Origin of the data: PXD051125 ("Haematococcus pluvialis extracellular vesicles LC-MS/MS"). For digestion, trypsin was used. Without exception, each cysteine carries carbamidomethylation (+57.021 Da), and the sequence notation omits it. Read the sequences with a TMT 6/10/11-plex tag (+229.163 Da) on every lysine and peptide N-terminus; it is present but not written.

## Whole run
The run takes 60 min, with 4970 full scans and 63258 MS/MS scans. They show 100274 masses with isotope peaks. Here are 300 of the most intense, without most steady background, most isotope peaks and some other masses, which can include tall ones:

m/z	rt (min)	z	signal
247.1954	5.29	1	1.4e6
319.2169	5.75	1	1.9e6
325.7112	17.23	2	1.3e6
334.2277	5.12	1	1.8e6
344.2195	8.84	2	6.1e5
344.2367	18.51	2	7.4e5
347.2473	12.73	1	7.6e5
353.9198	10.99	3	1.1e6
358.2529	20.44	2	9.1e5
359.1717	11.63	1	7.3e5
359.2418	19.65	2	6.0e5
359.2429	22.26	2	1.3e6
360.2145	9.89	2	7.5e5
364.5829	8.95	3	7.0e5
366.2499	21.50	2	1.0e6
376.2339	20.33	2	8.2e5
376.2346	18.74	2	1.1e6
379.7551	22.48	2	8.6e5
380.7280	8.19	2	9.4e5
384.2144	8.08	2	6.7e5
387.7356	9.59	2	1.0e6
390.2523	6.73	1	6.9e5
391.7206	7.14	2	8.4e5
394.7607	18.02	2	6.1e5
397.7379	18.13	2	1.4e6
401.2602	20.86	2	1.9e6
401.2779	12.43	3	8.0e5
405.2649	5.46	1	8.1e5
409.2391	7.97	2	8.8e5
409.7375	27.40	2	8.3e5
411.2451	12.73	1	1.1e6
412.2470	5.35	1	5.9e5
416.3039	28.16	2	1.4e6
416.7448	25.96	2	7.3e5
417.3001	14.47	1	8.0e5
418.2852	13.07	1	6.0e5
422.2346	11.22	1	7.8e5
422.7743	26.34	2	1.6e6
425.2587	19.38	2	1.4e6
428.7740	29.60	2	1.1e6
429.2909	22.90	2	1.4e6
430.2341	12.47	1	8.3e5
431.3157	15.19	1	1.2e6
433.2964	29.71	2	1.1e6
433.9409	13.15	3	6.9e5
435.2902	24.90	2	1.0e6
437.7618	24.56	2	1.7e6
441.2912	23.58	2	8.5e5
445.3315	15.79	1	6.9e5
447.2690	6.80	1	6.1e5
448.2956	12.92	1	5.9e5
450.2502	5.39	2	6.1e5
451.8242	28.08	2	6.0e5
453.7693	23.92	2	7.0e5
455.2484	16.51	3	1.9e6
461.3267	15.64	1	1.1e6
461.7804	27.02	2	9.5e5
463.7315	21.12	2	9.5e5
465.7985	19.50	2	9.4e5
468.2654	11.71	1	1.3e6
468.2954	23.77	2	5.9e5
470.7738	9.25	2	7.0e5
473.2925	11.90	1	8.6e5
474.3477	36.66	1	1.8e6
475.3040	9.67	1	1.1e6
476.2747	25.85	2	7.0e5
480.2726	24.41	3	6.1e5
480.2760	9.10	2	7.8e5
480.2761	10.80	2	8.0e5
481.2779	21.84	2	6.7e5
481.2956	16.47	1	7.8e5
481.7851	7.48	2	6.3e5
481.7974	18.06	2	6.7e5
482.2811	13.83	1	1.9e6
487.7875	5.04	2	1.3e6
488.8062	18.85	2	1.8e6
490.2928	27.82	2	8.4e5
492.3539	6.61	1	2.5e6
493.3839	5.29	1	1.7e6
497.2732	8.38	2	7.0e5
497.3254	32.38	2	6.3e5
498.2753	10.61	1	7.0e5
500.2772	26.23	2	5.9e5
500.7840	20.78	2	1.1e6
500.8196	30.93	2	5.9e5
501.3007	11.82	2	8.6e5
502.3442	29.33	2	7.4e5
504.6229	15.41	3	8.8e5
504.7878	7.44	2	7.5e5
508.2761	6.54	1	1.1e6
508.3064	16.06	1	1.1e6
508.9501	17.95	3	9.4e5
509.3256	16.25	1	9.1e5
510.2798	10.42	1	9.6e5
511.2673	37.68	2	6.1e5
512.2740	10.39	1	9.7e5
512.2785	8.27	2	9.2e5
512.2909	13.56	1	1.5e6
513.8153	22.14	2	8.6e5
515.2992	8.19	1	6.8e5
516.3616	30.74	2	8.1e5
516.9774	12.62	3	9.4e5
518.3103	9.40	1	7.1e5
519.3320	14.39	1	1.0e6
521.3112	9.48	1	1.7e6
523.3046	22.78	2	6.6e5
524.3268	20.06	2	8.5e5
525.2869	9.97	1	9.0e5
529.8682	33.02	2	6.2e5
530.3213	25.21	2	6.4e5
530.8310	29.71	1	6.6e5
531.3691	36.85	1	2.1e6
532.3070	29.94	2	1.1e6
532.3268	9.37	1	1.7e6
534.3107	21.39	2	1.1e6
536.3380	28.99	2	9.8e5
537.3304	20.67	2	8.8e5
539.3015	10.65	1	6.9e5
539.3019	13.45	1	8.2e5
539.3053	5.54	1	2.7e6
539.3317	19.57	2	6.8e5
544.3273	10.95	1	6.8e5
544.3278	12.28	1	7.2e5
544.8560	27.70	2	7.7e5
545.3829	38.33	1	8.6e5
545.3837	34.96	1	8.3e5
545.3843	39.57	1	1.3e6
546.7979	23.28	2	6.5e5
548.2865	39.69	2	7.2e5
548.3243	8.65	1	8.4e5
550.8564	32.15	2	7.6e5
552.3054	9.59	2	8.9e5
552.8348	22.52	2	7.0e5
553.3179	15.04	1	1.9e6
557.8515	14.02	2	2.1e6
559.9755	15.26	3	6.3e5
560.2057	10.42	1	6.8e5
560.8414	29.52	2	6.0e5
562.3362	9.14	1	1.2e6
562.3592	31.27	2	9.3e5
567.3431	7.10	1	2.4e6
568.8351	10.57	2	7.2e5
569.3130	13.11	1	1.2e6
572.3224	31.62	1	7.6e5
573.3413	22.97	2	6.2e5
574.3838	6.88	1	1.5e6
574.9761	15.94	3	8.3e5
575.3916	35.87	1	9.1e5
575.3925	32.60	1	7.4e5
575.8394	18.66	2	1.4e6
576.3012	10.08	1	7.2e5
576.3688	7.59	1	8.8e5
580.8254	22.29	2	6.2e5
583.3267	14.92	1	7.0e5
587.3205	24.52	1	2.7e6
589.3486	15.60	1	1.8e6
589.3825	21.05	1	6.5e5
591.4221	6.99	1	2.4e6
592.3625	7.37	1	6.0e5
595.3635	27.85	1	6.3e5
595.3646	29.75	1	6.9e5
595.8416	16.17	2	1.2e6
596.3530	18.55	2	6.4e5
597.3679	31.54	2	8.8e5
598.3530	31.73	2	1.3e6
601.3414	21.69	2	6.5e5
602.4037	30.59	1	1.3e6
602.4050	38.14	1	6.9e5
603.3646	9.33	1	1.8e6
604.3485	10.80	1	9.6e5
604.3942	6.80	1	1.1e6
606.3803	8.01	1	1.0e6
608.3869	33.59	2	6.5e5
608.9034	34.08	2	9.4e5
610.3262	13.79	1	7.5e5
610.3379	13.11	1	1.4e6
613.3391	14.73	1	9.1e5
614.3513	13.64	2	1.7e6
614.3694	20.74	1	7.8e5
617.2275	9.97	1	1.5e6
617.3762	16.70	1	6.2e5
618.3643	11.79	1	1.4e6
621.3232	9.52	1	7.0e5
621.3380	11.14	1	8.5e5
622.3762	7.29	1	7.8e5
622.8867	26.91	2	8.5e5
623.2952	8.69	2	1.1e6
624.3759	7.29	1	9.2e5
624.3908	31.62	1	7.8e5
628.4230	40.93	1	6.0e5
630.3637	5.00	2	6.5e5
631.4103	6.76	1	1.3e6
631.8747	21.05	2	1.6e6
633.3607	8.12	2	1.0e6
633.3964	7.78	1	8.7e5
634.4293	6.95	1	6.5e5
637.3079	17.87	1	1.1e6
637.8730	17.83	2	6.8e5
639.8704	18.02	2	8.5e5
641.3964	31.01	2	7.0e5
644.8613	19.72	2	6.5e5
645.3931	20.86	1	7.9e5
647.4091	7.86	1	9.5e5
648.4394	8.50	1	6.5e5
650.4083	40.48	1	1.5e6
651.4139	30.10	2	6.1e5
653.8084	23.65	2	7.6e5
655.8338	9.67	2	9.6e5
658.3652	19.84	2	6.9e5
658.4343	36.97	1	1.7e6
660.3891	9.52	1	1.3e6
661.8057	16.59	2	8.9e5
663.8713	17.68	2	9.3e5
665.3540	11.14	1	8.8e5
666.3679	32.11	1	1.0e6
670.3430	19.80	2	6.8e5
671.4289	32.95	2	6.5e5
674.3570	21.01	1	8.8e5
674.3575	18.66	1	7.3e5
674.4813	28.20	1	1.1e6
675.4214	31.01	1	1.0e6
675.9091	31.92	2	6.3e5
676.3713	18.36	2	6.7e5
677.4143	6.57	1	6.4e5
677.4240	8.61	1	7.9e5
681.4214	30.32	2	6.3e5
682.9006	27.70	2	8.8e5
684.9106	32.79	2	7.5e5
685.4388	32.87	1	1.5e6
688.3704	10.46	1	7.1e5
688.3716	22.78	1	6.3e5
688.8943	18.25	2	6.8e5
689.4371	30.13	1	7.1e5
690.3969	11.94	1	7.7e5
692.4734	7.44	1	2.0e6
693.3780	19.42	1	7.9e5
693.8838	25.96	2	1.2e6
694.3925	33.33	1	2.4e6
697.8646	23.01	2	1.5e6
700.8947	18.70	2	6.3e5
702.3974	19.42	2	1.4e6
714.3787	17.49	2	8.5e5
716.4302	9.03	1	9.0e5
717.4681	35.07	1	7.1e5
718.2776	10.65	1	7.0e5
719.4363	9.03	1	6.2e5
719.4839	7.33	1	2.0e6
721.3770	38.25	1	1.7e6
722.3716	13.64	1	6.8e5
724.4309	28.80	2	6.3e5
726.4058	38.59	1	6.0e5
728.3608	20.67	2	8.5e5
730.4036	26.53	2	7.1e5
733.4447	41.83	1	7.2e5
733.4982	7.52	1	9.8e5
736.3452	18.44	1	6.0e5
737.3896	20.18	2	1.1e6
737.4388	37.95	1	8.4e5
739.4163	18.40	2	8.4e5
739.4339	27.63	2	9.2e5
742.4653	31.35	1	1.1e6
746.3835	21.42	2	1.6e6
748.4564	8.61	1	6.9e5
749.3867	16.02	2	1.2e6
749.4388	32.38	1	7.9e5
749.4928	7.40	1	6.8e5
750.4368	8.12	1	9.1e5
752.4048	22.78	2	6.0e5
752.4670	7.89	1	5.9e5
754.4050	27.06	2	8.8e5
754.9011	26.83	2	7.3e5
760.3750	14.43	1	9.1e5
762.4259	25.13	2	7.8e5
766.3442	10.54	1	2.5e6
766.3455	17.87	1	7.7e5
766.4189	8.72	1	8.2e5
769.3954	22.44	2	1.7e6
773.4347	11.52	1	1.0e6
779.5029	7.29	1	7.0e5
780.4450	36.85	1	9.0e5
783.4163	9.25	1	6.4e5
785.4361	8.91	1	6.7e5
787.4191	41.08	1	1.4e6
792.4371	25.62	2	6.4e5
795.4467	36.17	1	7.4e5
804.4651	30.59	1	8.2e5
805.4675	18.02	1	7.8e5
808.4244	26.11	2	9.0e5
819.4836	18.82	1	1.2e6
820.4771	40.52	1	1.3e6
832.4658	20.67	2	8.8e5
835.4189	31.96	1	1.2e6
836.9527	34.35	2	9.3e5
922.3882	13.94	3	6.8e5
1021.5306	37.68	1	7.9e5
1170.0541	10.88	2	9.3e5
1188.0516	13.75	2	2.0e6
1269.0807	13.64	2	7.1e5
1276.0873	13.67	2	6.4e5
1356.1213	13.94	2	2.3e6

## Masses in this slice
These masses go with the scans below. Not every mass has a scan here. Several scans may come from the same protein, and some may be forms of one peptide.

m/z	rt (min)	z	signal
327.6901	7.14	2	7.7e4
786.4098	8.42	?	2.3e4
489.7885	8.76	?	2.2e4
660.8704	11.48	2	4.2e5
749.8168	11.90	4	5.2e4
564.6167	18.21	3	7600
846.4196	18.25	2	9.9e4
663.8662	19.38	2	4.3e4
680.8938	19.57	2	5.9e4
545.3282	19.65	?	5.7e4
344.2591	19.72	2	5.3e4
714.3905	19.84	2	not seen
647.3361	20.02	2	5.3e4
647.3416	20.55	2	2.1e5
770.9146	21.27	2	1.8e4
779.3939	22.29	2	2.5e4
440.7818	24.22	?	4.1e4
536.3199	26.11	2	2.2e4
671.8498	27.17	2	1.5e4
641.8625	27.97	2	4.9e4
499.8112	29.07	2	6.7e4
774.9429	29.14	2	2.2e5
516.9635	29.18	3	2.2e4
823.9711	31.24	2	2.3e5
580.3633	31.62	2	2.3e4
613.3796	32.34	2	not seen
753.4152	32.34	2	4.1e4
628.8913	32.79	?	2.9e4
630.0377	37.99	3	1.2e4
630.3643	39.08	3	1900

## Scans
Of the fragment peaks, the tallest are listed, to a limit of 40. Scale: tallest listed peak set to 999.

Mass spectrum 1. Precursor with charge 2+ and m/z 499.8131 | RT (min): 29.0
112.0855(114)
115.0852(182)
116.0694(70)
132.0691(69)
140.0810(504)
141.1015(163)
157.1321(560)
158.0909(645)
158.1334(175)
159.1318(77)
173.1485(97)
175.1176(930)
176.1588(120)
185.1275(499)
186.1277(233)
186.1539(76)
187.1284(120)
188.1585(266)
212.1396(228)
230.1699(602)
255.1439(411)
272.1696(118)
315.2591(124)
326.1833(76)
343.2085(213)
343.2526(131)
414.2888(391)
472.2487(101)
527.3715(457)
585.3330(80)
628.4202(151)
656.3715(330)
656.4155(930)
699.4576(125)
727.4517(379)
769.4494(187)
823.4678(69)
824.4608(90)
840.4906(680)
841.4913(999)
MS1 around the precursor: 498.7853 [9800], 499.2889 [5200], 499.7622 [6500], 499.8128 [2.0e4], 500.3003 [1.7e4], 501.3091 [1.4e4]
Ranking:
  LALEAPR [confident]
Peaks accounted for: 112.0855 [imm(R-NH3)], 157.1321 [internal AL-CO], 158.0909 [y1-NH3], 158.1334 [internal AL-CO 13C], 175.1176 [y1], 185.1275 [internal AL], 230.1699 [intact tag], 255.1439 [y2-NH3], 272.1696 [y2], 315.2591 [a1], 326.1833 [y3-NH3], 343.2085 [y3], 343.2526 [b1], 414.2888 [b2], 472.2487 [y4], 527.3715 [b3], 585.3330 [y5], 628.4202 [a4], 656.3715 [y6], 656.4155 [b4], 699.4576 [a5], 727.4517 [b5]

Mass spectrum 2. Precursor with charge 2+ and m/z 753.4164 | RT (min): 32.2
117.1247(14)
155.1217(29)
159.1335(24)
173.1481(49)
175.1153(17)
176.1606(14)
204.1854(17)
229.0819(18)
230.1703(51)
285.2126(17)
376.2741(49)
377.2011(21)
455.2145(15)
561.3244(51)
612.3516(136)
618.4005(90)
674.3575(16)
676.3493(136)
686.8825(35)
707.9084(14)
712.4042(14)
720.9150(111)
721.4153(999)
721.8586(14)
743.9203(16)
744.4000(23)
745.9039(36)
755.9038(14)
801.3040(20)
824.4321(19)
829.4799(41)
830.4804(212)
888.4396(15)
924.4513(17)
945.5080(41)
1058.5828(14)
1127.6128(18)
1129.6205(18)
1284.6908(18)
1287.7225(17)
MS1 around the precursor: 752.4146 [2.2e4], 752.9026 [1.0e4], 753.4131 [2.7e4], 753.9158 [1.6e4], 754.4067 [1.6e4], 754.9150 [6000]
Ranking:
  M[+15.9949]ALDPDELK [confident]
Peaks accounted for: 230.1703 [intact tag], 376.2741 [y1], 377.2011 [b1], 455.2145 [internal PDEL], 561.3244 [b3], 612.3516 [b4-CH4SO], 618.4005 [y3], 676.3493 [b4], 721.4153 [precursor-CH4SO++], 744.4000 [precursor-H2O++], 824.4321 [b6-CH4SO], 830.4804 [y5], 888.4396 [b6], 945.5080 [y6], 1058.5828 [y7], 1129.6205 [y8]

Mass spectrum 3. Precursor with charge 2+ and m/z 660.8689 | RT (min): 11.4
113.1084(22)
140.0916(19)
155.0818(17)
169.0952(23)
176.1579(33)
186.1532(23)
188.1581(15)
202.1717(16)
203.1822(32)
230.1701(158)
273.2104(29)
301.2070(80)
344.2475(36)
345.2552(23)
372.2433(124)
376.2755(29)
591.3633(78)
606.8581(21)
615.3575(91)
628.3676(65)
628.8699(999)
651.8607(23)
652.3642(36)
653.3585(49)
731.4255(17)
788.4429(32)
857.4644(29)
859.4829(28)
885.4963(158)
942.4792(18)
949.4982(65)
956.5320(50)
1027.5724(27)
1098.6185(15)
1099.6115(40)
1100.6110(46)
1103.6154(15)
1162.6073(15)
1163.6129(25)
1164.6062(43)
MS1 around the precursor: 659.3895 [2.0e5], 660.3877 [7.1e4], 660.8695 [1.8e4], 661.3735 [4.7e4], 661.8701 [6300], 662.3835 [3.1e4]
Ranking:
  AAPGGM[+15.9949]GGTK [probable]
Peaks accounted for: 230.1701 [intact tag], 273.2104 [a1], 301.2070 [b1], 344.2475 [a2], 372.2433 [b2], 376.2755 [y1], 591.3633 [y4], 628.8699 [precursor-CH4SO++], 651.8607 [precursor-H2O++], 652.3642 [precursor-NH3++], 731.4255 [y6-CH4SO], 788.4429 [y7-CH4SO], 885.4963 [y8-CH4SO], 949.4982 [y8], 956.5320 [y9-CH4SO]

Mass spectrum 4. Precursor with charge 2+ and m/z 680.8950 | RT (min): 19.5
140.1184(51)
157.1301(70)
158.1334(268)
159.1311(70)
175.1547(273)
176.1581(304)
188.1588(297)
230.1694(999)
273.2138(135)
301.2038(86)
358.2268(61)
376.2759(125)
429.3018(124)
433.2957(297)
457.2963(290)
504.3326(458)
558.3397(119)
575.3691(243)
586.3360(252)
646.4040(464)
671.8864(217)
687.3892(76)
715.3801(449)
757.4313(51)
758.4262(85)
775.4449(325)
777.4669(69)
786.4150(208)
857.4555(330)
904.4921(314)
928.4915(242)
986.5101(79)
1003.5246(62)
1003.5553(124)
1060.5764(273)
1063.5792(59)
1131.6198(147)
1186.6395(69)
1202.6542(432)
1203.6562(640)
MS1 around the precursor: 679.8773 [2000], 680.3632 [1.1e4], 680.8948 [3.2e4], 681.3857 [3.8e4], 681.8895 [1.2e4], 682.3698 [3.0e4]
Ranking:
  AGVEEAAAGK [confident]
Peaks accounted for: 230.1694 [intact tag], 273.2138 [a1], 301.2038 [b1], 358.2268 [b2], 376.2759 [y1], 429.3018 [a3], 433.2957 [y2], 457.2963 [b3], 504.3326 [y3], 558.3397 [y4-NH3], 575.3691 [y4], 586.3360 [b4], 646.4040 [y5], 671.8864 [precursor-H2O++], 687.3892 [a5], 715.3801 [b5], 757.4313 [y6-H2O], 758.4262 [y6-NH3], 775.4449 [y6], 786.4150 [b6], 857.4555 [b7], 904.4921 [y7], 928.4915 [b8], 1003.5553 [y8], 1060.5764 [y9]

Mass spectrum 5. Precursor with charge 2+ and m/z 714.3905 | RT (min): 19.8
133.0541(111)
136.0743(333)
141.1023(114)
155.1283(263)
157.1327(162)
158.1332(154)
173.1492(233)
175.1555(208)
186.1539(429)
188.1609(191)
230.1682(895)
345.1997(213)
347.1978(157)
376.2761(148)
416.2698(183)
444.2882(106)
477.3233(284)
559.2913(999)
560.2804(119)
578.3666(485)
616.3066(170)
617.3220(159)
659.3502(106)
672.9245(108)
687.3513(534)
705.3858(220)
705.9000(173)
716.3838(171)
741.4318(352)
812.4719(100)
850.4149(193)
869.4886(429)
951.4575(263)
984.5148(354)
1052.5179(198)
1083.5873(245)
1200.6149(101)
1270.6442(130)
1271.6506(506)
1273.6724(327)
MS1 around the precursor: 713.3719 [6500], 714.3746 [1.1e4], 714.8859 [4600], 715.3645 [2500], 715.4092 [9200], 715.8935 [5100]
Ranking:
  DVEGGYTKT [confident]
Peaks accounted for: 136.0743 [imm(Y)], 230.1682 [intact tag], 345.1997 [b1], 416.2698 [a2], 477.3233 [y2], 578.3666 [y3], 687.3513 [b5], 705.3858 [precursor-H2O++], 741.4318 [y4], 850.4149 [b6], 951.4575 [b7], 984.5148 [y7], 1083.5873 [y8]

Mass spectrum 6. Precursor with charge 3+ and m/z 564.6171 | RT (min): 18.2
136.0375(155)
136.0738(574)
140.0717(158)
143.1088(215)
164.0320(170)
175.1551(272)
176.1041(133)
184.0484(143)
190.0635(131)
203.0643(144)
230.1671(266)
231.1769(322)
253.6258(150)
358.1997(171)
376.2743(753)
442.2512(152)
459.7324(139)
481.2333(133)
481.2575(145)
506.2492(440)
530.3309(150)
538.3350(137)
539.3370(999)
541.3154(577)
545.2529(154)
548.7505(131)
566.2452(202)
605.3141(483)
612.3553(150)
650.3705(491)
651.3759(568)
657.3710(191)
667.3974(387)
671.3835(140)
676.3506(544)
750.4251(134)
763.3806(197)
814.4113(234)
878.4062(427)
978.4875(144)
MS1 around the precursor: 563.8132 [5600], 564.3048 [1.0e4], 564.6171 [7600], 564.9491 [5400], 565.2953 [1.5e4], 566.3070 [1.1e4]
Ranking:
  M[+15.9949]EVASDM[+15.9949]QYK [confident]
Peaks accounted for: 136.0738 [imm(Y)], 203.0643 [internal SD], 230.1671 [intact tag], 376.2743 [y1], 442.2512 [b2-CH4SO], 506.2492 [b2], 539.3370 [y2], 541.3154 [b3-CH4SO], 605.3141 [b3], 612.3553 [b4-CH4SO], 650.3705 [y3-NH3], 667.3974 [y3], 676.3506 [b4], 763.3806 [b5], 814.4113 [b6-CH4SO], 878.4062 [b6]

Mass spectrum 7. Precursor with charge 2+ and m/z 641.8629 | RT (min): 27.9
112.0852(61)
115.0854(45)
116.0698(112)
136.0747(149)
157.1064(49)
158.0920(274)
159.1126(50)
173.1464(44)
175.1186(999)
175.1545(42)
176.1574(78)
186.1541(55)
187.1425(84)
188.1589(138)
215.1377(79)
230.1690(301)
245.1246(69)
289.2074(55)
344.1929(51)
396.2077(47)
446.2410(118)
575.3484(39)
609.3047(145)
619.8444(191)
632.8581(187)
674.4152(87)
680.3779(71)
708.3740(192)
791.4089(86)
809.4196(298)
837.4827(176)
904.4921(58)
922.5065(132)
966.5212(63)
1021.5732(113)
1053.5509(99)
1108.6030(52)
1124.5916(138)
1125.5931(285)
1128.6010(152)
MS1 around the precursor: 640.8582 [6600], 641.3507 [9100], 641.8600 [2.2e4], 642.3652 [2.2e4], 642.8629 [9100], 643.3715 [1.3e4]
Ranking:
  SEYVTIVSR [confident]
Peaks accounted for: 112.0852 [imm(R-NH3)], 136.0747 [imm(Y)], 157.1064 [y1-H2O], 158.0920 [y1-NH3], 175.1186 [y1], 187.1425 [internal TI-CO], 215.1377 [internal TI], 230.1690 [intact tag], 245.1246 [y2-NH3], 289.2074 [a1], 344.1929 [y3-NH3], 446.2410 [b2], 575.3484 [y5], 609.3047 [b3], 632.8581 [precursor-H2O++], 674.4152 [y6], 680.3779 [a4], 708.3740 [b4], 791.4089 [b5-H2O], 809.4196 [b5], 837.4827 [y7], 904.4921 [b6-H2O], 922.5065 [b6], 966.5212 [y8], 1021.5732 [b7], 1108.6030 [b8]

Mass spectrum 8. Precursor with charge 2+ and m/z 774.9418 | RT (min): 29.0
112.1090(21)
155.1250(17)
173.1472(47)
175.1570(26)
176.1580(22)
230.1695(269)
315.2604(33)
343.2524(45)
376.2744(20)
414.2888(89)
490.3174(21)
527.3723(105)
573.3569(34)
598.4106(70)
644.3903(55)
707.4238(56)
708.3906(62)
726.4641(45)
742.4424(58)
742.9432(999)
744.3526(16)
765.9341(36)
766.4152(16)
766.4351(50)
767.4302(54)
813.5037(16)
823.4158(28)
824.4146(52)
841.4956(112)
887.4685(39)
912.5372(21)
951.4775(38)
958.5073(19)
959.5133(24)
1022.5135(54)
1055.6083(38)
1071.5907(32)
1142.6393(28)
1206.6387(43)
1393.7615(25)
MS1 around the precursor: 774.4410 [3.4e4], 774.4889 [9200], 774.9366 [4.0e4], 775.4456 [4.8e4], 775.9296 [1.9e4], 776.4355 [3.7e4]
Ranking:
  IALAQDAM[+15.9949]NK [confident]
Peaks accounted for: 230.1695 [intact tag], 315.2604 [a1], 343.2524 [b1], 376.2744 [y1], 414.2888 [b2], 490.3174 [y2], 527.3723 [b3], 573.3569 [y3-CH4SO], 598.4106 [b4], 644.3903 [y4-CH4SO], 708.3906 [y4], 726.4641 [b5], 742.9432 [precursor-CH4SO++], 765.9341 [precursor-H2O++], 766.4351 [precursor-NH3++], 813.5037 [a6], 823.4158 [y5], 841.4956 [b6], 912.5372 [b7], 951.4775 [y6], 958.5073 [y7-CH4SO], 1022.5135 [y7], 1071.5907 [y8-CH4SO], 1142.6393 [y9-CH4SO], 1206.6387 [y9]

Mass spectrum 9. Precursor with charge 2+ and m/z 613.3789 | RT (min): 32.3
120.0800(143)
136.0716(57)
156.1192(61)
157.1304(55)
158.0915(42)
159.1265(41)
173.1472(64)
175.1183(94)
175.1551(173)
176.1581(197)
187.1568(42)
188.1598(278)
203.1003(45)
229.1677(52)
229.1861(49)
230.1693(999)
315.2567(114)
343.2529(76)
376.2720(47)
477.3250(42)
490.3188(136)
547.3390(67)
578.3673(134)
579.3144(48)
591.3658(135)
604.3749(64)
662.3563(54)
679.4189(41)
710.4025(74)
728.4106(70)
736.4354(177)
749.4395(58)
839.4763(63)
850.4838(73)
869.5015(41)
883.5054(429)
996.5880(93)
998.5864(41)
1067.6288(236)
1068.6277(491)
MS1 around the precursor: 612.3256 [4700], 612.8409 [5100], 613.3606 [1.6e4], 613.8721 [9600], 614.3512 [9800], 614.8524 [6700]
Ranking:
  IFGTTTK [confident]
Peaks accounted for: 120.0800 [imm(F)], 230.1693 [intact tag], 315.2567 [a1], 343.2529 [b1], 376.2720 [y1], 477.3250 [y2], 490.3188 [b2], 547.3390 [b3], 578.3673 [y3], 604.3749 [precursor-H2O++], 679.4189 [y4], 736.4354 [y5], 749.4395 [b5], 850.4838 [b6], 883.5054 [y6]

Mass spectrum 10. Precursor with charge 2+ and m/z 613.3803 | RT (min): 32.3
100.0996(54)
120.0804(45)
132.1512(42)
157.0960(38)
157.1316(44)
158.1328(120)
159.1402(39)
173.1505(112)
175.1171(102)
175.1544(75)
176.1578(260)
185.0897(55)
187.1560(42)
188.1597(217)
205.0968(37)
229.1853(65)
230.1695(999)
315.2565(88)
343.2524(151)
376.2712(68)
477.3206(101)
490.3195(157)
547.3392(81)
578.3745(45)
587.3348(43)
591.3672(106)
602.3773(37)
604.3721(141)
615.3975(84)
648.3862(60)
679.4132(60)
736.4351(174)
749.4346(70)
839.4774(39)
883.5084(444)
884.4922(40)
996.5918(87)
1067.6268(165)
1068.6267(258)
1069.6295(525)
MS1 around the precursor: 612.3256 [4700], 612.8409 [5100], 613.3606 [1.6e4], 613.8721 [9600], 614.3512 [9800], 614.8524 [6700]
The same precursor as scan 9 and at about the same time. Shared peaks include scan 9's b2, b3, b5, y1, y2, y4, y5 and y6.
Ranking:
  IFGTTTK [confident]
Peaks accounted for: 120.0804 [imm(F)], 230.1695 [intact tag], 315.2565 [a1], 343.2524 [b1], 376.2712 [y1], 477.3206 [y2], 490.3195 [b2], 547.3392 [b3], 604.3721 [precursor-H2O++], 648.3862 [b4], 679.4132 [y4], 736.4351 [y5], 749.4346 [b5], 883.5084 [y6]

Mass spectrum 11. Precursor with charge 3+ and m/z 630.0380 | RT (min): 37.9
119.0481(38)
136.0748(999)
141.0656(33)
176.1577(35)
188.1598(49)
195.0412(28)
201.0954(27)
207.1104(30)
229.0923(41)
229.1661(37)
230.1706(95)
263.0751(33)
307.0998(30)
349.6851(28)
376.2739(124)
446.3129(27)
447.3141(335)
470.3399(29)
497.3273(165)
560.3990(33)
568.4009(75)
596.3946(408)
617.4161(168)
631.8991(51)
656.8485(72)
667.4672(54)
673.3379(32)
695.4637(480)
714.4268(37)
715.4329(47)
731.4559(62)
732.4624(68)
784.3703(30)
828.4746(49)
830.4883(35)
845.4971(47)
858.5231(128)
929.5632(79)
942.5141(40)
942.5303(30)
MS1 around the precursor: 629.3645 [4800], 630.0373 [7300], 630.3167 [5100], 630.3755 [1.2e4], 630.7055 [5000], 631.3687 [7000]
Ranking:
  GPLVVYANNNGIAK [confident]
Peaks accounted for: 136.0748 [imm(Y)], 201.0954 [internal NN-CO], 229.0923 [internal NN], 230.1706 [intact tag], 376.2739 [y1], 447.3141 [y2], 497.3273 [b3], 560.3990 [y3], 568.4009 [a4], 596.3946 [b4], 617.4161 [y4], 667.4672 [a5], 695.4637 [b5], 714.4268 [y5-NH3], 731.4559 [y5], 828.4746 [y6-NH3], 845.4971 [y6], 858.5231 [b6], 929.5632 [b7], 942.5141 [y7-NH3]

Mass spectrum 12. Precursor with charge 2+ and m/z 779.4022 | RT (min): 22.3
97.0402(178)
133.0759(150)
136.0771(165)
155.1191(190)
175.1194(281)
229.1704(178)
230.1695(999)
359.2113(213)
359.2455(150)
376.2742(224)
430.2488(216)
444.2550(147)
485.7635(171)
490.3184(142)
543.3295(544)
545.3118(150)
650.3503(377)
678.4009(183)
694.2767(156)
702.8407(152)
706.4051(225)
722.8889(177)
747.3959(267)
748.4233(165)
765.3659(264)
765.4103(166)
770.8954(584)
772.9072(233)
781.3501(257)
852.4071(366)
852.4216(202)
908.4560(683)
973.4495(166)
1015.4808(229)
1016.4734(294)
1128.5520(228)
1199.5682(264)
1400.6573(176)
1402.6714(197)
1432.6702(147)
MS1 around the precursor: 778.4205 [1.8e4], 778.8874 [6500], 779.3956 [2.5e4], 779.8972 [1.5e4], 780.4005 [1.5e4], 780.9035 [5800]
Ranking:
  EALYSDCNK [confident]
Peaks accounted for: 136.0771 [imm(Y)], 230.1695 [intact tag], 359.2113 [b1], 359.2455 [y1-NH3], 376.2742 [y1], 430.2488 [b2], 490.3184 [y2], 543.3295 [b3], 650.3503 [y3], 678.4009 [a4], 706.4051 [b4], 765.3659 [y4], 770.8954 [precursor-NH3++], 852.4071 [y5], 908.4560 [b6], 1015.4808 [y6], 1128.5520 [y7]

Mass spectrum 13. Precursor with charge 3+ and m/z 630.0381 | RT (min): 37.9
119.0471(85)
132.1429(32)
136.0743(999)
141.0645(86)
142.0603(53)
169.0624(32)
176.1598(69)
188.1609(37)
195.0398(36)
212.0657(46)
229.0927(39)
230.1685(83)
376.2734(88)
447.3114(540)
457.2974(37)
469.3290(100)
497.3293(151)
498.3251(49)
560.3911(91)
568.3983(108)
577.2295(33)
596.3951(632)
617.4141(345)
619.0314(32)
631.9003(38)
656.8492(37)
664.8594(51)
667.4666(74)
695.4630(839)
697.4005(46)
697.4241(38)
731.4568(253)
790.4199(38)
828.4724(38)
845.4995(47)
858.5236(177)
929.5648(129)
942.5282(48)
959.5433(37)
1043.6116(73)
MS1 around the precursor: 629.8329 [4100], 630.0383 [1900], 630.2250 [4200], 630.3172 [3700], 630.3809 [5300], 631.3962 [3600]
Same precursor as scan 11 and at about the same time. Shared peaks include that scan's b6, b7, y1, y2, y3, y4, y5 and y6.
Ranking:
  GPLVVYANNNGIAK [confident]
Peaks accounted for: 136.0743 [imm(Y)], 229.0927 [internal NN], 230.1685 [intact tag], 376.2734 [y1], 447.3114 [y2], 469.3290 [a3], 497.3293 [b3], 560.3911 [y3], 568.3983 [a4], 596.3951 [b4], 617.4141 [y4], 667.4666 [a5], 695.4630 [b5], 731.4568 [y5], 828.4724 [y6-NH3], 845.4995 [y6], 858.5236 [b6], 929.5648 [b7], 942.5282 [y7-NH3], 959.5433 [y7], 1043.6116 [b8]

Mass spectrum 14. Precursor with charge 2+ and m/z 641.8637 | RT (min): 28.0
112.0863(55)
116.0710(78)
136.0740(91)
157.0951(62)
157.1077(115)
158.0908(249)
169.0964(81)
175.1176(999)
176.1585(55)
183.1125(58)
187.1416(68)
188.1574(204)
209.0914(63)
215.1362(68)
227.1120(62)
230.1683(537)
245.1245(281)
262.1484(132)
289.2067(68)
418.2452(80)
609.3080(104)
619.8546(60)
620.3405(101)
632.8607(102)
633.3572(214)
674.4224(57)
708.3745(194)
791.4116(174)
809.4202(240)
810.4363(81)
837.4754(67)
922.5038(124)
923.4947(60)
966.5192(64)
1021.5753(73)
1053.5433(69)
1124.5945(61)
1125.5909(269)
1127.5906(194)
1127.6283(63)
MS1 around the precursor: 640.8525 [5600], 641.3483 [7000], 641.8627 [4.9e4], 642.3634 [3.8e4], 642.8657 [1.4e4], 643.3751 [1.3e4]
Same precursor as scan 7 and at about the same time. Recurring here: that scan's b4, b5, b6, b7, y1, y6, y7 and y8.
Ranking:
  SEYVTIVSR [confident]
Peaks accounted for: 112.0863 [imm(R-NH3)], 136.0740 [imm(Y)], 157.1077 [y1-H2O], 158.0908 [y1-NH3], 175.1176 [y1], 187.1416 [internal TI-CO], 215.1362 [internal TI], 230.1683 [intact tag], 245.1245 [y2-NH3], 262.1484 [y2], 289.2067 [a1], 418.2452 [a2], 609.3080 [b3], 632.8607 [precursor-H2O++], 633.3572 [precursor-NH3++], 674.4224 [y6], 708.3745 [b4], 791.4116 [b5-H2O], 809.4202 [b5], 837.4754 [y7], 922.5038 [b6], 966.5192 [y8], 1021.5753 [b7]

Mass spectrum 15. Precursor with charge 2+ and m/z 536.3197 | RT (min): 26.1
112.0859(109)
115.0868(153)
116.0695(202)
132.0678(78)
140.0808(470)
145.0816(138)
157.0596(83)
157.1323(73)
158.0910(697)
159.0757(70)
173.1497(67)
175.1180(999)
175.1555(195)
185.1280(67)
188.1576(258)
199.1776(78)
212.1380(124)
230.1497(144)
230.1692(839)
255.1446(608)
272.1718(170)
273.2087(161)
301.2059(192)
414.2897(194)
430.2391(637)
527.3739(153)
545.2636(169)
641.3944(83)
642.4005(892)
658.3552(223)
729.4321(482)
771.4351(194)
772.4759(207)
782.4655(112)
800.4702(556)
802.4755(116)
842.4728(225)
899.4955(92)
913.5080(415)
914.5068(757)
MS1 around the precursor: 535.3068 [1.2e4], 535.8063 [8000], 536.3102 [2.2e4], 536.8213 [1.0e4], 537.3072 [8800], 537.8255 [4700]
Ranking:
  ALLDSAPR [confident]
Peaks accounted for: 112.0859 [imm(R-NH3)], 158.0910 [y1-NH3], 159.0757 [internal SA], 175.1180 [y1], 230.1692 [intact tag], 255.1446 [y2-NH3], 272.1718 [y2], 273.2087 [a1], 301.2059 [b1], 414.2897 [b2], 430.2391 [y4], 527.3739 [b3], 545.2636 [y5], 642.4005 [b4], 658.3552 [y6], 729.4321 [b5], 771.4351 [y7], 772.4759 [a6], 782.4655 [b6-H2O], 800.4702 [b6]

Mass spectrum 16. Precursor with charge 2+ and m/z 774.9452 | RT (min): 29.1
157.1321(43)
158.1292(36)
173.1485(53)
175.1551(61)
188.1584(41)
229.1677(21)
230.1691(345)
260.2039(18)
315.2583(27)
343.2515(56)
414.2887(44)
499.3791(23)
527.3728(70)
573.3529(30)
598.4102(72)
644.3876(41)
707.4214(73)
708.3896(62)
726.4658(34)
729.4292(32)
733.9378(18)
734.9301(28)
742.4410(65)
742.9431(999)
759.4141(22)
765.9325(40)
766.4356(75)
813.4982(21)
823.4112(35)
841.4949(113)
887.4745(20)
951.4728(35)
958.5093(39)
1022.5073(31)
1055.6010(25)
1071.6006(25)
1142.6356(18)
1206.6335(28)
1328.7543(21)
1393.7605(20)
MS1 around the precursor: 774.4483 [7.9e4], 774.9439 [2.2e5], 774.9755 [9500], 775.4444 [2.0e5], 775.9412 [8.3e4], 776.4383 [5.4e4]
Same precursor as scan 8 and at about the same time. Recurring here: scan 8's b4, b5, b6, y4, y5, y6, y7 and y9.
Ranking:
  IALAQDAM[+15.9949]NK [confident]
Peaks accounted for: 230.1691 [intact tag], 315.2583 [a1], 343.2515 [b1], 414.2887 [b2], 499.3791 [a3], 527.3728 [b3], 573.3529 [y3-CH4SO], 598.4102 [b4], 644.3876 [y4-CH4SO], 708.3896 [y4], 726.4658 [b5], 742.9431 [precursor-CH4SO++], 759.4141 [y5-CH4SO], 765.9325 [precursor-H2O++], 813.4982 [a6], 823.4112 [y5], 841.4949 [b6], 887.4745 [y6-CH4SO], 951.4728 [y6], 958.5093 [y7-CH4SO], 1022.5073 [y7], 1071.6006 [y8-CH4SO], 1142.6356 [y9-CH4SO], 1206.6335 [y9]

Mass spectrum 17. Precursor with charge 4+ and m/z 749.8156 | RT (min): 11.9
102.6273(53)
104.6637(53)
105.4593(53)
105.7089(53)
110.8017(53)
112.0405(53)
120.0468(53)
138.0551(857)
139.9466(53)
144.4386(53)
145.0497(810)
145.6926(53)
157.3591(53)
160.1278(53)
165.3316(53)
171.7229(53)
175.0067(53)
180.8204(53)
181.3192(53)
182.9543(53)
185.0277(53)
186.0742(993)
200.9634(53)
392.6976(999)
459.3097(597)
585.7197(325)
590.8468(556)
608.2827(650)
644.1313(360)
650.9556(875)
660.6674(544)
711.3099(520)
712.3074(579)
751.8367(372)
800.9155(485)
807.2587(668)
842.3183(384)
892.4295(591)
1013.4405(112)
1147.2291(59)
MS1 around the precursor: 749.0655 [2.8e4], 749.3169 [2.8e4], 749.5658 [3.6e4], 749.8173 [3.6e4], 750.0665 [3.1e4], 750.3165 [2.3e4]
Ranking: not identified

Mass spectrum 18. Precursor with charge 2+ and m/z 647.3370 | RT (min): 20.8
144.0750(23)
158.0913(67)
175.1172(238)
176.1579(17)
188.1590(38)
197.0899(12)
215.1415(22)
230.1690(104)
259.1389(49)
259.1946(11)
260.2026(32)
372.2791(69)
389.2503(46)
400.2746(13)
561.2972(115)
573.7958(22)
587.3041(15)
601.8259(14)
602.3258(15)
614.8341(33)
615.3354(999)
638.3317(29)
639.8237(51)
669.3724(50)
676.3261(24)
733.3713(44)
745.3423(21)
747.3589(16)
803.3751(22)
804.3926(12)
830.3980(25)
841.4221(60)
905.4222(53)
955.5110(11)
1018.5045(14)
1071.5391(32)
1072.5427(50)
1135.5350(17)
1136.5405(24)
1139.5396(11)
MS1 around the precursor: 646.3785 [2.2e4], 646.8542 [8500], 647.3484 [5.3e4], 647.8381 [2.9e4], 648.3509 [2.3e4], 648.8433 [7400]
Ranking:
  GIM[+15.9949]AN[+0.9840]GDLTR [confident]
Peaks accounted for: 158.0913 [y1-NH3], 175.1172 [y1], 230.1690 [intact tag], 259.1389 [y2-NH3], 259.1946 [a1], 372.2791 [a2], 389.2503 [y3], 400.2746 [b2], 561.2972 [y5], 615.3354 [precursor-CH4SO++], 638.3317 [precursor-H2O++], 669.3724 [b5-CH4SO], 676.3261 [y6], 733.3713 [b5], 747.3589 [y7], 830.3980 [y8-CH4SO], 841.4221 [b7-CH4SO], 905.4222 [b7], 1018.5045 [b8]

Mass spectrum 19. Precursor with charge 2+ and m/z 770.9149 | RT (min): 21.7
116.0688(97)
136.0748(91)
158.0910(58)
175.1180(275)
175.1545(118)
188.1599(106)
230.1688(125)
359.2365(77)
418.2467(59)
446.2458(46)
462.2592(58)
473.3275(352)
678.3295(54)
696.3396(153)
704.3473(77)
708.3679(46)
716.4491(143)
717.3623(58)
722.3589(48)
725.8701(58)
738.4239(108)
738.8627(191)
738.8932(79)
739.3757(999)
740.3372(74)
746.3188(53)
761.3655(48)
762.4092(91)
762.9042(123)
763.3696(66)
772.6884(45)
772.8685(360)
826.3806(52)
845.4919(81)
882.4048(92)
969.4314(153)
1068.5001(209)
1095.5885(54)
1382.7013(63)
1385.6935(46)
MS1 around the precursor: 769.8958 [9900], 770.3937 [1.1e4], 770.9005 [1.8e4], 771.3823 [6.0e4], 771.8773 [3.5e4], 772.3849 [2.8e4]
Ranking:
  DTSYEGSVPK [confident]
Peaks accounted for: 136.0748 [imm(Y)], 230.1688 [intact tag], 418.2467 [a2], 446.2458 [b2], 473.3275 [y2], 678.3295 [b4-H2O], 696.3396 [b4], 716.4491 [y5], 762.4092 [precursor-NH3++], 762.9042 [precursor-NH3++ 13C], 845.4919 [y6], 882.4048 [b6], 969.4314 [b7], 1068.5001 [b8], 1095.5885 [y8]

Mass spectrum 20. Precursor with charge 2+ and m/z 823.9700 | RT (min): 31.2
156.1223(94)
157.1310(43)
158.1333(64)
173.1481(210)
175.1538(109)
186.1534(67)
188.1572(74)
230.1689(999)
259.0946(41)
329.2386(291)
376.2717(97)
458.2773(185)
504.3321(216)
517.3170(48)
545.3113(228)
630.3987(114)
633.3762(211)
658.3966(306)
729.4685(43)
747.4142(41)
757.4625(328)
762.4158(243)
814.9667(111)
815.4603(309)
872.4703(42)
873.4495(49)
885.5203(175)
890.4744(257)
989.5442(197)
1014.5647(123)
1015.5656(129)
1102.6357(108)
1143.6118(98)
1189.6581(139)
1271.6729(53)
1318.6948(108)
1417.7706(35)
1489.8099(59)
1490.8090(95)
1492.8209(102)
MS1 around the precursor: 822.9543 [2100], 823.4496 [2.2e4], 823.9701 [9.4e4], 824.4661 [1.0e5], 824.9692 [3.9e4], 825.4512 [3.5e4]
Ranking:
  VESLVQEEQK [confident]
Peaks accounted for: 230.1689 [intact tag], 329.2386 [b1], 376.2717 [y1], 458.2773 [b2], 504.3321 [y2], 517.3170 [a3], 545.3113 [b3], 630.3987 [a4], 633.3762 [y3], 658.3966 [b4], 729.4685 [a5], 757.4625 [b5], 762.4158 [y4], 814.9667 [precursor-H2O++], 815.4603 [precursor-NH3++], 872.4703 [y5-H2O], 873.4495 [y5-NH3], 885.5203 [b6], 890.4744 [y5], 989.5442 [y6], 1014.5647 [b7], 1015.5656 [b7 13C], 1102.6357 [y7], 1143.6118 [b8], 1189.6581 [y8], 1271.6729 [b9], 1318.6948 [y9]

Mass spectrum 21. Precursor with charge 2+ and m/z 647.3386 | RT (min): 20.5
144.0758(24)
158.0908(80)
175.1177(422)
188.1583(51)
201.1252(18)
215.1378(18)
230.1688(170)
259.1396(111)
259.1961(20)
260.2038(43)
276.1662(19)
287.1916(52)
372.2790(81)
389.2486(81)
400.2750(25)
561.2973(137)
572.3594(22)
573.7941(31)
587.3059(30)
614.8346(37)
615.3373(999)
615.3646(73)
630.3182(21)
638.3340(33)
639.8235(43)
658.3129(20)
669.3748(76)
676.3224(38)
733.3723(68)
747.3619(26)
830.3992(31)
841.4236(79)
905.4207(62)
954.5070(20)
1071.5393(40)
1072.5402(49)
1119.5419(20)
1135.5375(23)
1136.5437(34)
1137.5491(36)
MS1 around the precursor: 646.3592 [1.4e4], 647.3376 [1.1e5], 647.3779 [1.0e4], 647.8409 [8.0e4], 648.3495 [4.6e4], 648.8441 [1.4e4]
Same precursor as scan 18 and at about the same time. Shared peaks include scan 18's b2, b5, b7, y1, y3, y5, y6 and y7.
Ranking:
  GIM[+15.9949]AN[+0.9840]GDLTR [confident]
Peaks accounted for: 158.0908 [y1-NH3], 175.1177 [y1], 230.1688 [intact tag], 259.1396 [y2-NH3], 259.1961 [a1], 276.1662 [y2], 287.1916 [b1], 372.2790 [a2], 389.2486 [y3], 400.2750 [b2], 561.2973 [y5], 615.3373 [precursor-CH4SO++], 638.3340 [precursor-H2O++], 658.3129 [y6-H2O], 669.3748 [b5-CH4SO], 676.3224 [y6], 733.3723 [b5], 747.3619 [y7], 830.3992 [y8-CH4SO], 841.4236 [b7-CH4SO], 905.4207 [b7], 954.5070 [b8-CH4SO], 1119.5419 [b9]

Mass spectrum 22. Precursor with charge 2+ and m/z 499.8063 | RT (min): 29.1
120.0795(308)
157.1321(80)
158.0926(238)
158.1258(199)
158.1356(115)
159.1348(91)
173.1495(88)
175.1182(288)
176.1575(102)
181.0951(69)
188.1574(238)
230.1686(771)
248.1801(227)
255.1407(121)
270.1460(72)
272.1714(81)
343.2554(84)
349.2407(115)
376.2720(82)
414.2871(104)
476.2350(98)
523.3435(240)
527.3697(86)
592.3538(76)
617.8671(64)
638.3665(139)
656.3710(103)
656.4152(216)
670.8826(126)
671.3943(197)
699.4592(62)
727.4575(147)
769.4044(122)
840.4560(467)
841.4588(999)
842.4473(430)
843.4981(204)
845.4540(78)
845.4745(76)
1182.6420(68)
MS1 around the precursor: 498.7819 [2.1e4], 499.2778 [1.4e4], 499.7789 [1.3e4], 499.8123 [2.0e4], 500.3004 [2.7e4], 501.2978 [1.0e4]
Same precursor as scan 1 and at about the same time. The peaks in common include that scan's b1, b2, b3, b4, b5, y1, y2 and y6.
Ranking:
  LALEAPR [probable]
Peaks accounted for: 158.0926 [y1-NH3], 175.1182 [y1], 230.1686 [intact tag], 255.1407 [y2-NH3], 272.1714 [y2], 343.2554 [b1], 414.2871 [b2], 527.3697 [b3], 638.3665 [y6-H2O], 656.3710 [y6], 656.4152 [b4], 699.4592 [a5], 727.4575 [b5]

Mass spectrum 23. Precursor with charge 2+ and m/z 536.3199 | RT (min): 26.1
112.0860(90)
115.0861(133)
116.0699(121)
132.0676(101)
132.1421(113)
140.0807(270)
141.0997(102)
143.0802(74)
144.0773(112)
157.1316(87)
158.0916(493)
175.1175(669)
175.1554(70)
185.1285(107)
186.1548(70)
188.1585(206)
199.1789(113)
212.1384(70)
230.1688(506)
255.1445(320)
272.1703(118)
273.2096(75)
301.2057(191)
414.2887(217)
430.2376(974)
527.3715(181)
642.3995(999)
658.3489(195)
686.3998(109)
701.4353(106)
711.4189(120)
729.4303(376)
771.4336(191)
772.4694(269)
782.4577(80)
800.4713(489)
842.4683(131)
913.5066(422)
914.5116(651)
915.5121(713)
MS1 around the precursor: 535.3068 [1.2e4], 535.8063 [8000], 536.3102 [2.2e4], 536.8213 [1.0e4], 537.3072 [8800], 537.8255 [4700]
The same precursor as scan 15 and at about the same time. The peaks in common include scan 15's b4, b5, b6, y1, y2, y4, y6 and y7.
Ranking:
  ALLDSAPR [confident]
Peaks accounted for: 112.0860 [imm(R-NH3)], 158.0916 [y1-NH3], 175.1175 [y1], 230.1688 [intact tag], 255.1445 [y2-NH3], 272.1703 [y2], 273.2096 [a1], 301.2057 [b1], 414.2887 [b2], 430.2376 [y4], 527.3715 [b3], 642.3995 [b4], 658.3489 [y6], 701.4353 [a5], 711.4189 [b5-H2O], 729.4303 [b5], 771.4336 [y7], 772.4694 [a6], 782.4577 [b6-H2O], 800.4713 [b6]

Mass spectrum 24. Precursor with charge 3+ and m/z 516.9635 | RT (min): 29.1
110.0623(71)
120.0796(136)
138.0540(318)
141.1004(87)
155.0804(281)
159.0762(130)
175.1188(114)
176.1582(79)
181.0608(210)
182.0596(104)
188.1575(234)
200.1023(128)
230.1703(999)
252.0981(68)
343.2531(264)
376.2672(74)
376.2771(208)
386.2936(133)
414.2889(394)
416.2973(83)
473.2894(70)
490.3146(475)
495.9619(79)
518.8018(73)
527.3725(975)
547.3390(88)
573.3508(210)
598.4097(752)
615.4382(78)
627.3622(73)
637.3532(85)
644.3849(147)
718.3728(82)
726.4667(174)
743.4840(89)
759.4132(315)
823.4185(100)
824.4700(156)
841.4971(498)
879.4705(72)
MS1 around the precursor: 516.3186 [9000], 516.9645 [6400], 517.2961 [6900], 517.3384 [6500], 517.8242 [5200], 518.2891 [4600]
The same neutral mass as scan 8, in a different charge state and at about the same time. Shared peaks include that scan's b2, b3, b4, b5, b6, y1, y2 and y5.
Ranking:
  IALAQDAM[+15.9949]NK [confident]
Peaks accounted for: 200.1023 [internal AQ], 230.1703 [intact tag], 343.2531 [b1], 376.2771 [y1], 386.2936 [a2], 414.2889 [b2], 473.2894 [y2-NH3], 490.3146 [y2], 527.3725 [b3], 573.3508 [y3-CH4SO], 598.4097 [b4], 637.3532 [y3], 726.4667 [b5], 759.4132 [y5-CH4SO], 823.4185 [y5], 824.4700 [b6-NH3], 841.4971 [b6]

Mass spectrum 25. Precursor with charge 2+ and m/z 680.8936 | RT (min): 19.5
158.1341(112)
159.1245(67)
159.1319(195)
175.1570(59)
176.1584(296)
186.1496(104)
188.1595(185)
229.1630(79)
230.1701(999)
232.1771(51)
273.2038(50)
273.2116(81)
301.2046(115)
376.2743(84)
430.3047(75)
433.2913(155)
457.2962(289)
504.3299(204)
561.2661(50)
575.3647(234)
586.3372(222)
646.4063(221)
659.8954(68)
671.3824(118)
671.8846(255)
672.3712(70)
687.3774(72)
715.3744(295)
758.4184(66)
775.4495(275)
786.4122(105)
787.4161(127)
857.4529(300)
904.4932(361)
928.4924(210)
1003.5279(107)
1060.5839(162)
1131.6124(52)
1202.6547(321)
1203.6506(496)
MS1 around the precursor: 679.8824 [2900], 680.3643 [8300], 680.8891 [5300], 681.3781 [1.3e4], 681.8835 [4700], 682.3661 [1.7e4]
The same precursor as scan 4 and at about the same time. The peaks in common include that scan's y1, y2, y3, y4, y5, y6, y7 and y9.
Ranking:
  AGVEEAAAGK [confident]
Peaks accounted for: 230.1701 [intact tag], 273.2116 [a1], 301.2046 [b1], 376.2743 [y1], 433.2913 [y2], 457.2962 [b3], 504.3299 [y3], 575.3647 [y4], 586.3372 [b4], 646.4063 [y5], 671.8846 [precursor-H2O++], 672.3712 [precursor-NH3++], 715.3744 [b5], 758.4184 [y6-NH3], 775.4495 [y6], 786.4122 [b6], 857.4529 [b7], 904.4932 [y7], 928.4924 [b8], 1060.5839 [y9]

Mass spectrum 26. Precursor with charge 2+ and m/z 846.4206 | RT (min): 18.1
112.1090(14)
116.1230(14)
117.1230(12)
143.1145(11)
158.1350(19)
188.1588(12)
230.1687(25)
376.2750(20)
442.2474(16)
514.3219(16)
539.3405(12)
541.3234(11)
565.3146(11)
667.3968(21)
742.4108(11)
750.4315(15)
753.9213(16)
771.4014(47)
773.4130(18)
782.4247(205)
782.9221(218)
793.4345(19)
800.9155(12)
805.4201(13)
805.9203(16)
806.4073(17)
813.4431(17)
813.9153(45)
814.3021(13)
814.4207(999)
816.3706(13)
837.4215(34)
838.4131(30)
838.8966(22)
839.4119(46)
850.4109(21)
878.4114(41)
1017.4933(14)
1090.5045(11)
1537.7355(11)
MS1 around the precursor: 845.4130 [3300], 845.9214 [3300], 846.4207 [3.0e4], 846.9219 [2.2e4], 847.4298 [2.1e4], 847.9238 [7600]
Same neutral mass as scan 6, at another charge and at about the same time. Recurring here: that scan's b6, y1, y2 and y3.
Ranking:
  M[+15.9949]EVASDM[+15.9949]QYK [probable]
Peaks accounted for: 230.1687 [intact tag], 376.2750 [y1], 442.2474 [b2-CH4SO], 539.3405 [y2], 667.3968 [y3], 750.4315 [y4-CH4SO], 814.4207 [precursor-CH4SO++], 837.4215 [precursor-H2O++], 850.4109 [a6], 878.4114 [b6]

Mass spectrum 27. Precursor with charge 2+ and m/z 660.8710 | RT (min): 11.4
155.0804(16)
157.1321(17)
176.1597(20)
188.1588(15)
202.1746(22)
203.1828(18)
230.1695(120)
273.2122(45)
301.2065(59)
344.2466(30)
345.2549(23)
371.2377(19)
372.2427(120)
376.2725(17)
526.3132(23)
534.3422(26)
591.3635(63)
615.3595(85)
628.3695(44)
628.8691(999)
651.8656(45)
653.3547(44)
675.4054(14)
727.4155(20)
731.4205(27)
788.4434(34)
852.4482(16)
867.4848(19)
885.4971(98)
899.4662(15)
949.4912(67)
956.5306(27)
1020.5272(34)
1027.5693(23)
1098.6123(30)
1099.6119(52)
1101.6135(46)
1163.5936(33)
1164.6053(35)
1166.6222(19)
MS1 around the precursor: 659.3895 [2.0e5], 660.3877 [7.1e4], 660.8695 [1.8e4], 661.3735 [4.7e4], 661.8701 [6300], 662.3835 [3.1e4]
The same precursor as scan 3 and at about the same time. Recurring here: that scan's b1, b2, y1, y4 and y8.
Ranking:
  AAPGGM[+15.9949]GGTK [confident]
Peaks accounted for: 230.1695 [intact tag], 273.2122 [a1], 301.2065 [b1], 344.2466 [a2], 372.2427 [b2], 376.2725 [y1], 526.3132 [b4], 534.3422 [y3], 591.3635 [y4], 628.8691 [precursor-CH4SO++], 651.8656 [precursor-H2O++], 731.4205 [y6-CH4SO], 788.4434 [y7-CH4SO], 852.4482 [y7], 885.4971 [y8-CH4SO], 949.4912 [y8], 956.5306 [y9-CH4SO], 1020.5272 [y9]

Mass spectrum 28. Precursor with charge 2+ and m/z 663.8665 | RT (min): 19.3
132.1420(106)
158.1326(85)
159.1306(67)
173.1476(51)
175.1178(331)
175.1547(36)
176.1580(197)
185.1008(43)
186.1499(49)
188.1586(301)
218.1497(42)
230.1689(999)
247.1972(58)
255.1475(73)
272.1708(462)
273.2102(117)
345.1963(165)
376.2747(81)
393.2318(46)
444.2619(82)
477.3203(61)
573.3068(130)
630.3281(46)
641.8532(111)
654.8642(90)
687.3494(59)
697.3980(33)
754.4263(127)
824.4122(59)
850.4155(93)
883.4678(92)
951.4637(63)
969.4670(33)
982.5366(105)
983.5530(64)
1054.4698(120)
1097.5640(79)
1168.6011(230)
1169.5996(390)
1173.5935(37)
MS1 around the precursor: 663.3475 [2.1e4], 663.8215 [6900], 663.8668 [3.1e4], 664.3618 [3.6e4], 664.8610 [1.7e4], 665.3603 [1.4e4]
Against scan 5, the neutral mass is about 101.05 Da lighter. The peaks in common include scan 5's b1, b5, b6 and b7. Shifted by that mass: that scan's y2 to 376.2747 (y1 here), y3 to 477.3203 (y2 here), y7 to 883.4678 (y6 here), y8 to 982.5366 (y7 here).
Ranking:
  DVEGGYTK [confident]
Peaks accounted for: 230.1689 [intact tag], 345.1963 [b1], 376.2747 [y1], 444.2619 [b2], 477.3203 [y2], 573.3068 [b3], 630.3281 [b4], 654.8642 [precursor-H2O++], 687.3494 [b5], 697.3980 [y4], 754.4263 [y5], 850.4155 [b6], 883.4678 [y6], 951.4637 [b7], 982.5366 [y7]

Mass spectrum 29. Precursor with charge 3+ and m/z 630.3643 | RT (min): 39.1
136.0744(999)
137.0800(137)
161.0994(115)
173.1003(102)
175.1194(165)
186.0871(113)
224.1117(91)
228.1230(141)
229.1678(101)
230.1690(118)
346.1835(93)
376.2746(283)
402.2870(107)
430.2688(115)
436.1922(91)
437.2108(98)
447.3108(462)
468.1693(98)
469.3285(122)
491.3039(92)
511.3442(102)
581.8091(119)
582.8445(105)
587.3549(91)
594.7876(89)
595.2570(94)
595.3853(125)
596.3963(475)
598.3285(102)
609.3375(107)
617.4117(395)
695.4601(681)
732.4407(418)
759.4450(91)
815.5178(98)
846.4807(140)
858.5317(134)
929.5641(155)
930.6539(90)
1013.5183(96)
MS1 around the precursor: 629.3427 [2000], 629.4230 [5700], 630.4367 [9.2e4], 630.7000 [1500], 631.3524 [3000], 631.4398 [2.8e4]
Compared with scan 13, the neutral mass is about 0.98 Da heavier. The peaks in common include scan 13's b4, b5, b6, b7, y1, y2 and y4. Shifted by that mass: scan 13's y5 to 732.4407, y6 to 846.4807.
Ranking:
  GPLVVYANNN[+0.9840]GIAK [confident]
Peaks accounted for: 136.0744 [imm(Y)], 186.0871 [internal AN], 230.1690 [intact tag], 376.2746 [y1], 447.3108 [y2], 469.3285 [a3], 596.3963 [b4], 617.4117 [y4], 695.4601 [b5], 732.4407 [y5], 846.4807 [y6], 858.5317 [b6], 929.5641 [b7]

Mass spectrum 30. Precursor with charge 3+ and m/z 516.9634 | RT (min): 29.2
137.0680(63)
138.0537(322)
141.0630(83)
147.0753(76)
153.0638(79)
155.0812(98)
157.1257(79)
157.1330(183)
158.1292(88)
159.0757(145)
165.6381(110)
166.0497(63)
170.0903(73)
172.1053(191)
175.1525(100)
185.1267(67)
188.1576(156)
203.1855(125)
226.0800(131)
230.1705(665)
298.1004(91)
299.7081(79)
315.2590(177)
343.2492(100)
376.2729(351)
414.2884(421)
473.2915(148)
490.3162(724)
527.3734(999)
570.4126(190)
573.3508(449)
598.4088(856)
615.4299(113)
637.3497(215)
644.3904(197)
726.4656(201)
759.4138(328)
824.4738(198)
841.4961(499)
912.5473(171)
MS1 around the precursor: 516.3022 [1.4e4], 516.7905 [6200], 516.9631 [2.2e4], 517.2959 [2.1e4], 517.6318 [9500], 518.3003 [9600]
Same precursor as scan 24 and at about the same time. Shared peaks include that scan's b2, b3, b4, b5, b6, y1, y2 and y3.
Ranking:
  IALAQDAM[+15.9949]NK [confident]
Peaks accounted for: 157.1330 [internal AL-CO], 185.1267 [internal AL], 230.1705 [intact tag], 315.2590 [a1], 343.2492 [b1], 376.2729 [y1], 414.2884 [b2], 473.2915 [y2-NH3], 490.3162 [y2], 527.3734 [b3], 570.4126 [a4], 573.3508 [y3-CH4SO], 598.4088 [b4], 637.3497 [y3], 644.3904 [y4-CH4SO], 726.4656 [b5], 759.4138 [y5-CH4SO], 824.4738 [b6-NH3], 841.4961 [b6]

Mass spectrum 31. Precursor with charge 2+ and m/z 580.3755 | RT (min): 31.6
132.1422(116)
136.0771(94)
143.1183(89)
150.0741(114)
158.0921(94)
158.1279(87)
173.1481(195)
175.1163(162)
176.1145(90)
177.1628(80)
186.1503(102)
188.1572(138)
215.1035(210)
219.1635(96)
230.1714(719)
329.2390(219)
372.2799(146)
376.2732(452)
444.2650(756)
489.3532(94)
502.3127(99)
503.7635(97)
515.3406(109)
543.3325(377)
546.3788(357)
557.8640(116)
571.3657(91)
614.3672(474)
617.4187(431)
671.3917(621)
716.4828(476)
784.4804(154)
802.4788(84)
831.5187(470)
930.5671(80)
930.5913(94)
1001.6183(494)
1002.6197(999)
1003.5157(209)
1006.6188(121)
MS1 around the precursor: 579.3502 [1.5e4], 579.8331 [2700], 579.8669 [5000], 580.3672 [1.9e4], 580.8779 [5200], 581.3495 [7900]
Ranking: no reliable match

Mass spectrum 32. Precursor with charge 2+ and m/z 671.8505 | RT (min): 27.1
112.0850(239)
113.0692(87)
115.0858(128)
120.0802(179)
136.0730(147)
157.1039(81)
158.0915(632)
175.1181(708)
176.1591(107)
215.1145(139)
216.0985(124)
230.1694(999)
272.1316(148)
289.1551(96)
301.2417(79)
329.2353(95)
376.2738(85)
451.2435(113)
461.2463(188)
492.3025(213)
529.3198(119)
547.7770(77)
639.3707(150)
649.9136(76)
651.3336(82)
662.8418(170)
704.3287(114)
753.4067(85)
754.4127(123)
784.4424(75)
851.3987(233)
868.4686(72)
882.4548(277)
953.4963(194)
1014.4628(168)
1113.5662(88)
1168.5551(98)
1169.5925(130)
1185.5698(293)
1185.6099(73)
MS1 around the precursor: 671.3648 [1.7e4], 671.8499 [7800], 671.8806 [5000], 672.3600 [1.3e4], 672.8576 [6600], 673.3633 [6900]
Ranking:
  VYFNEATGGR [confident]
Peaks accounted for: 120.0802 [imm(F)], 136.0730 [imm(Y)], 158.0915 [y1-NH3], 175.1181 [y1], 215.1145 [y2-NH3], 216.0985 [internal TGG], 230.1694 [intact tag], 272.1316 [y3-NH3], 301.2417 [a1], 329.2353 [b1], 461.2463 [y5], 492.3025 [b2], 639.3707 [b3], 662.8418 [precursor-H2O++], 704.3287 [y7], 753.4067 [b4], 851.3987 [y8], 882.4548 [b5], 953.4963 [b6], 1014.4628 [y9]

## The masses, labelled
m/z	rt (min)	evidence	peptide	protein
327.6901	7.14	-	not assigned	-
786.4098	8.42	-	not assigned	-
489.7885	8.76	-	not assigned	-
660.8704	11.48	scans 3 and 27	AAPGGM[+15.9949]GGTK	Branched-chain-amino-acid aminotransferase (A0A699ZKB0)
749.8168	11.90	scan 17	not assigned	-
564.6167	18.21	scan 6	M[+15.9949]EVASDM[+15.9949]QYK	Pyruvate dehydrogenase E1 component subunit alpha (A0A699ZUZ4)
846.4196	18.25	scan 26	M[+15.9949]EVASDM[+15.9949]QYK	Pyruvate dehydrogenase E1 component subunit alpha (A0A699ZUZ4)
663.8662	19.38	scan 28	DVEGGYTK	Pyruvate dehydrogenase E1 component subunit alpha (A0A699ZUZ4)
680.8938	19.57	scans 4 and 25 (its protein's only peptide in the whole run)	AGVEEAAAGK	Uncharacterized protein (A0A699Z9P9) (rests on one peptide)
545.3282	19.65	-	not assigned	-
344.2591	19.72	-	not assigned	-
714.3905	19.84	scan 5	DVEGGYTKT	Pyruvate dehydrogenase E1 component subunit alpha (A0A699ZUZ4)
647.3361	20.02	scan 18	GIM[+15.9949]AN[+0.9840]GDLTR	Component of cytosolic 80S ribosome and 60S large subunit (A0A699ZVZ8)
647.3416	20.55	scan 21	GIM[+15.9949]AN[+0.9840]GDLTR	Component of cytosolic 80S ribosome and 60S large subunit (A0A699ZVZ8)
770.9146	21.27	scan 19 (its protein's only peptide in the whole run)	DTSYEGSVPK	Uncharacterized protein (A0A699ZJF3) (rests on one peptide)
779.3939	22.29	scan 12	EALYSDCNK	Prostaglandin E synthase 2 (A0A699YID3)
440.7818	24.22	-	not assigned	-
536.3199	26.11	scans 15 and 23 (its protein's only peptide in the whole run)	ALLDSAPR	Uncharacterized protein (A0A6A0AAJ3) (rests on one peptide)
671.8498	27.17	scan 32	VYFNEATGGR	Tubulin beta chain (A0A699ZQE8)
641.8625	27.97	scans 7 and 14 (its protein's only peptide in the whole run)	SEYVTIVSR	Vacuolar protein sorting-associated protein 52 homolog (A0A6A0A3B4) (rests on one peptide)
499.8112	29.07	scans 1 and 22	LALEAPR	AB hydrolase-1 domain-containing protein (A0A6A0A3N6)
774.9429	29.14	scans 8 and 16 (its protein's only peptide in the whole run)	IALAQDAM[+15.9949]NK	Choline transporter-like protein (A0A6A0A0X2) (rests on one peptide)
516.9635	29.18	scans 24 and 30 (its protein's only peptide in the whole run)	IALAQDAM[+15.9949]NK	Choline transporter-like protein (A0A6A0A0X2) (rests on one peptide)
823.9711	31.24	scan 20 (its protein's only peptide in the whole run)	VESLVQEEQK	Cytochrome b6-f complex subunit 7 (A0A699ZRT9) (rests on one peptide)
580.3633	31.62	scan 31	not assigned	-
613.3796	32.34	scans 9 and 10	IFGTTTK	Component of cytosolic 80S ribosome and 60S large subunit (A0A699ZVZ8)
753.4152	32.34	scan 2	M[+15.9949]ALDPDELK	AB hydrolase-1 domain-containing protein (A0A6A0A3N6)
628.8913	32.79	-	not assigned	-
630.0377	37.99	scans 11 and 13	GPLVVYANNNGIAK	Component of cytosolic 80S ribosome and 60S large subunit (A0A699ZVZ8)
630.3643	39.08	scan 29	GPLVVYANNN[+0.9840]GIAK	Component of cytosolic 80S ribosome and 60S large subunit (A0A699ZVZ8)

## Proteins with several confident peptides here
- Scans 1, 2 and 22: 2 peptides of AB hydrolase-1 domain-containing protein (HaLaN_22331, A0A6A0A3N6, Haematococcus lacustris). These scans cover residues 32-40 and 62-68 of its 158 residues.
- Scans 5, 6, 26 and 28: 3 peptides of Pyruvate dehydrogenase E1 component subunit alpha (HaLaN_23778, A0A699ZUZ4, Haematococcus lacustris). These scans cover residues 71-80 and 376-384 of its 392 residues.
- Scans 9, 10, 11, 13, 18, 21 and 29: 3 peptides of Component of cytosolic 80S ribosome and 60S large subunit (HaLaN_20485, A0A699ZVZ8, Haematococcus lacustris). These scans cover residues 112-125, 169-175 and 188-197 of its 312 residues.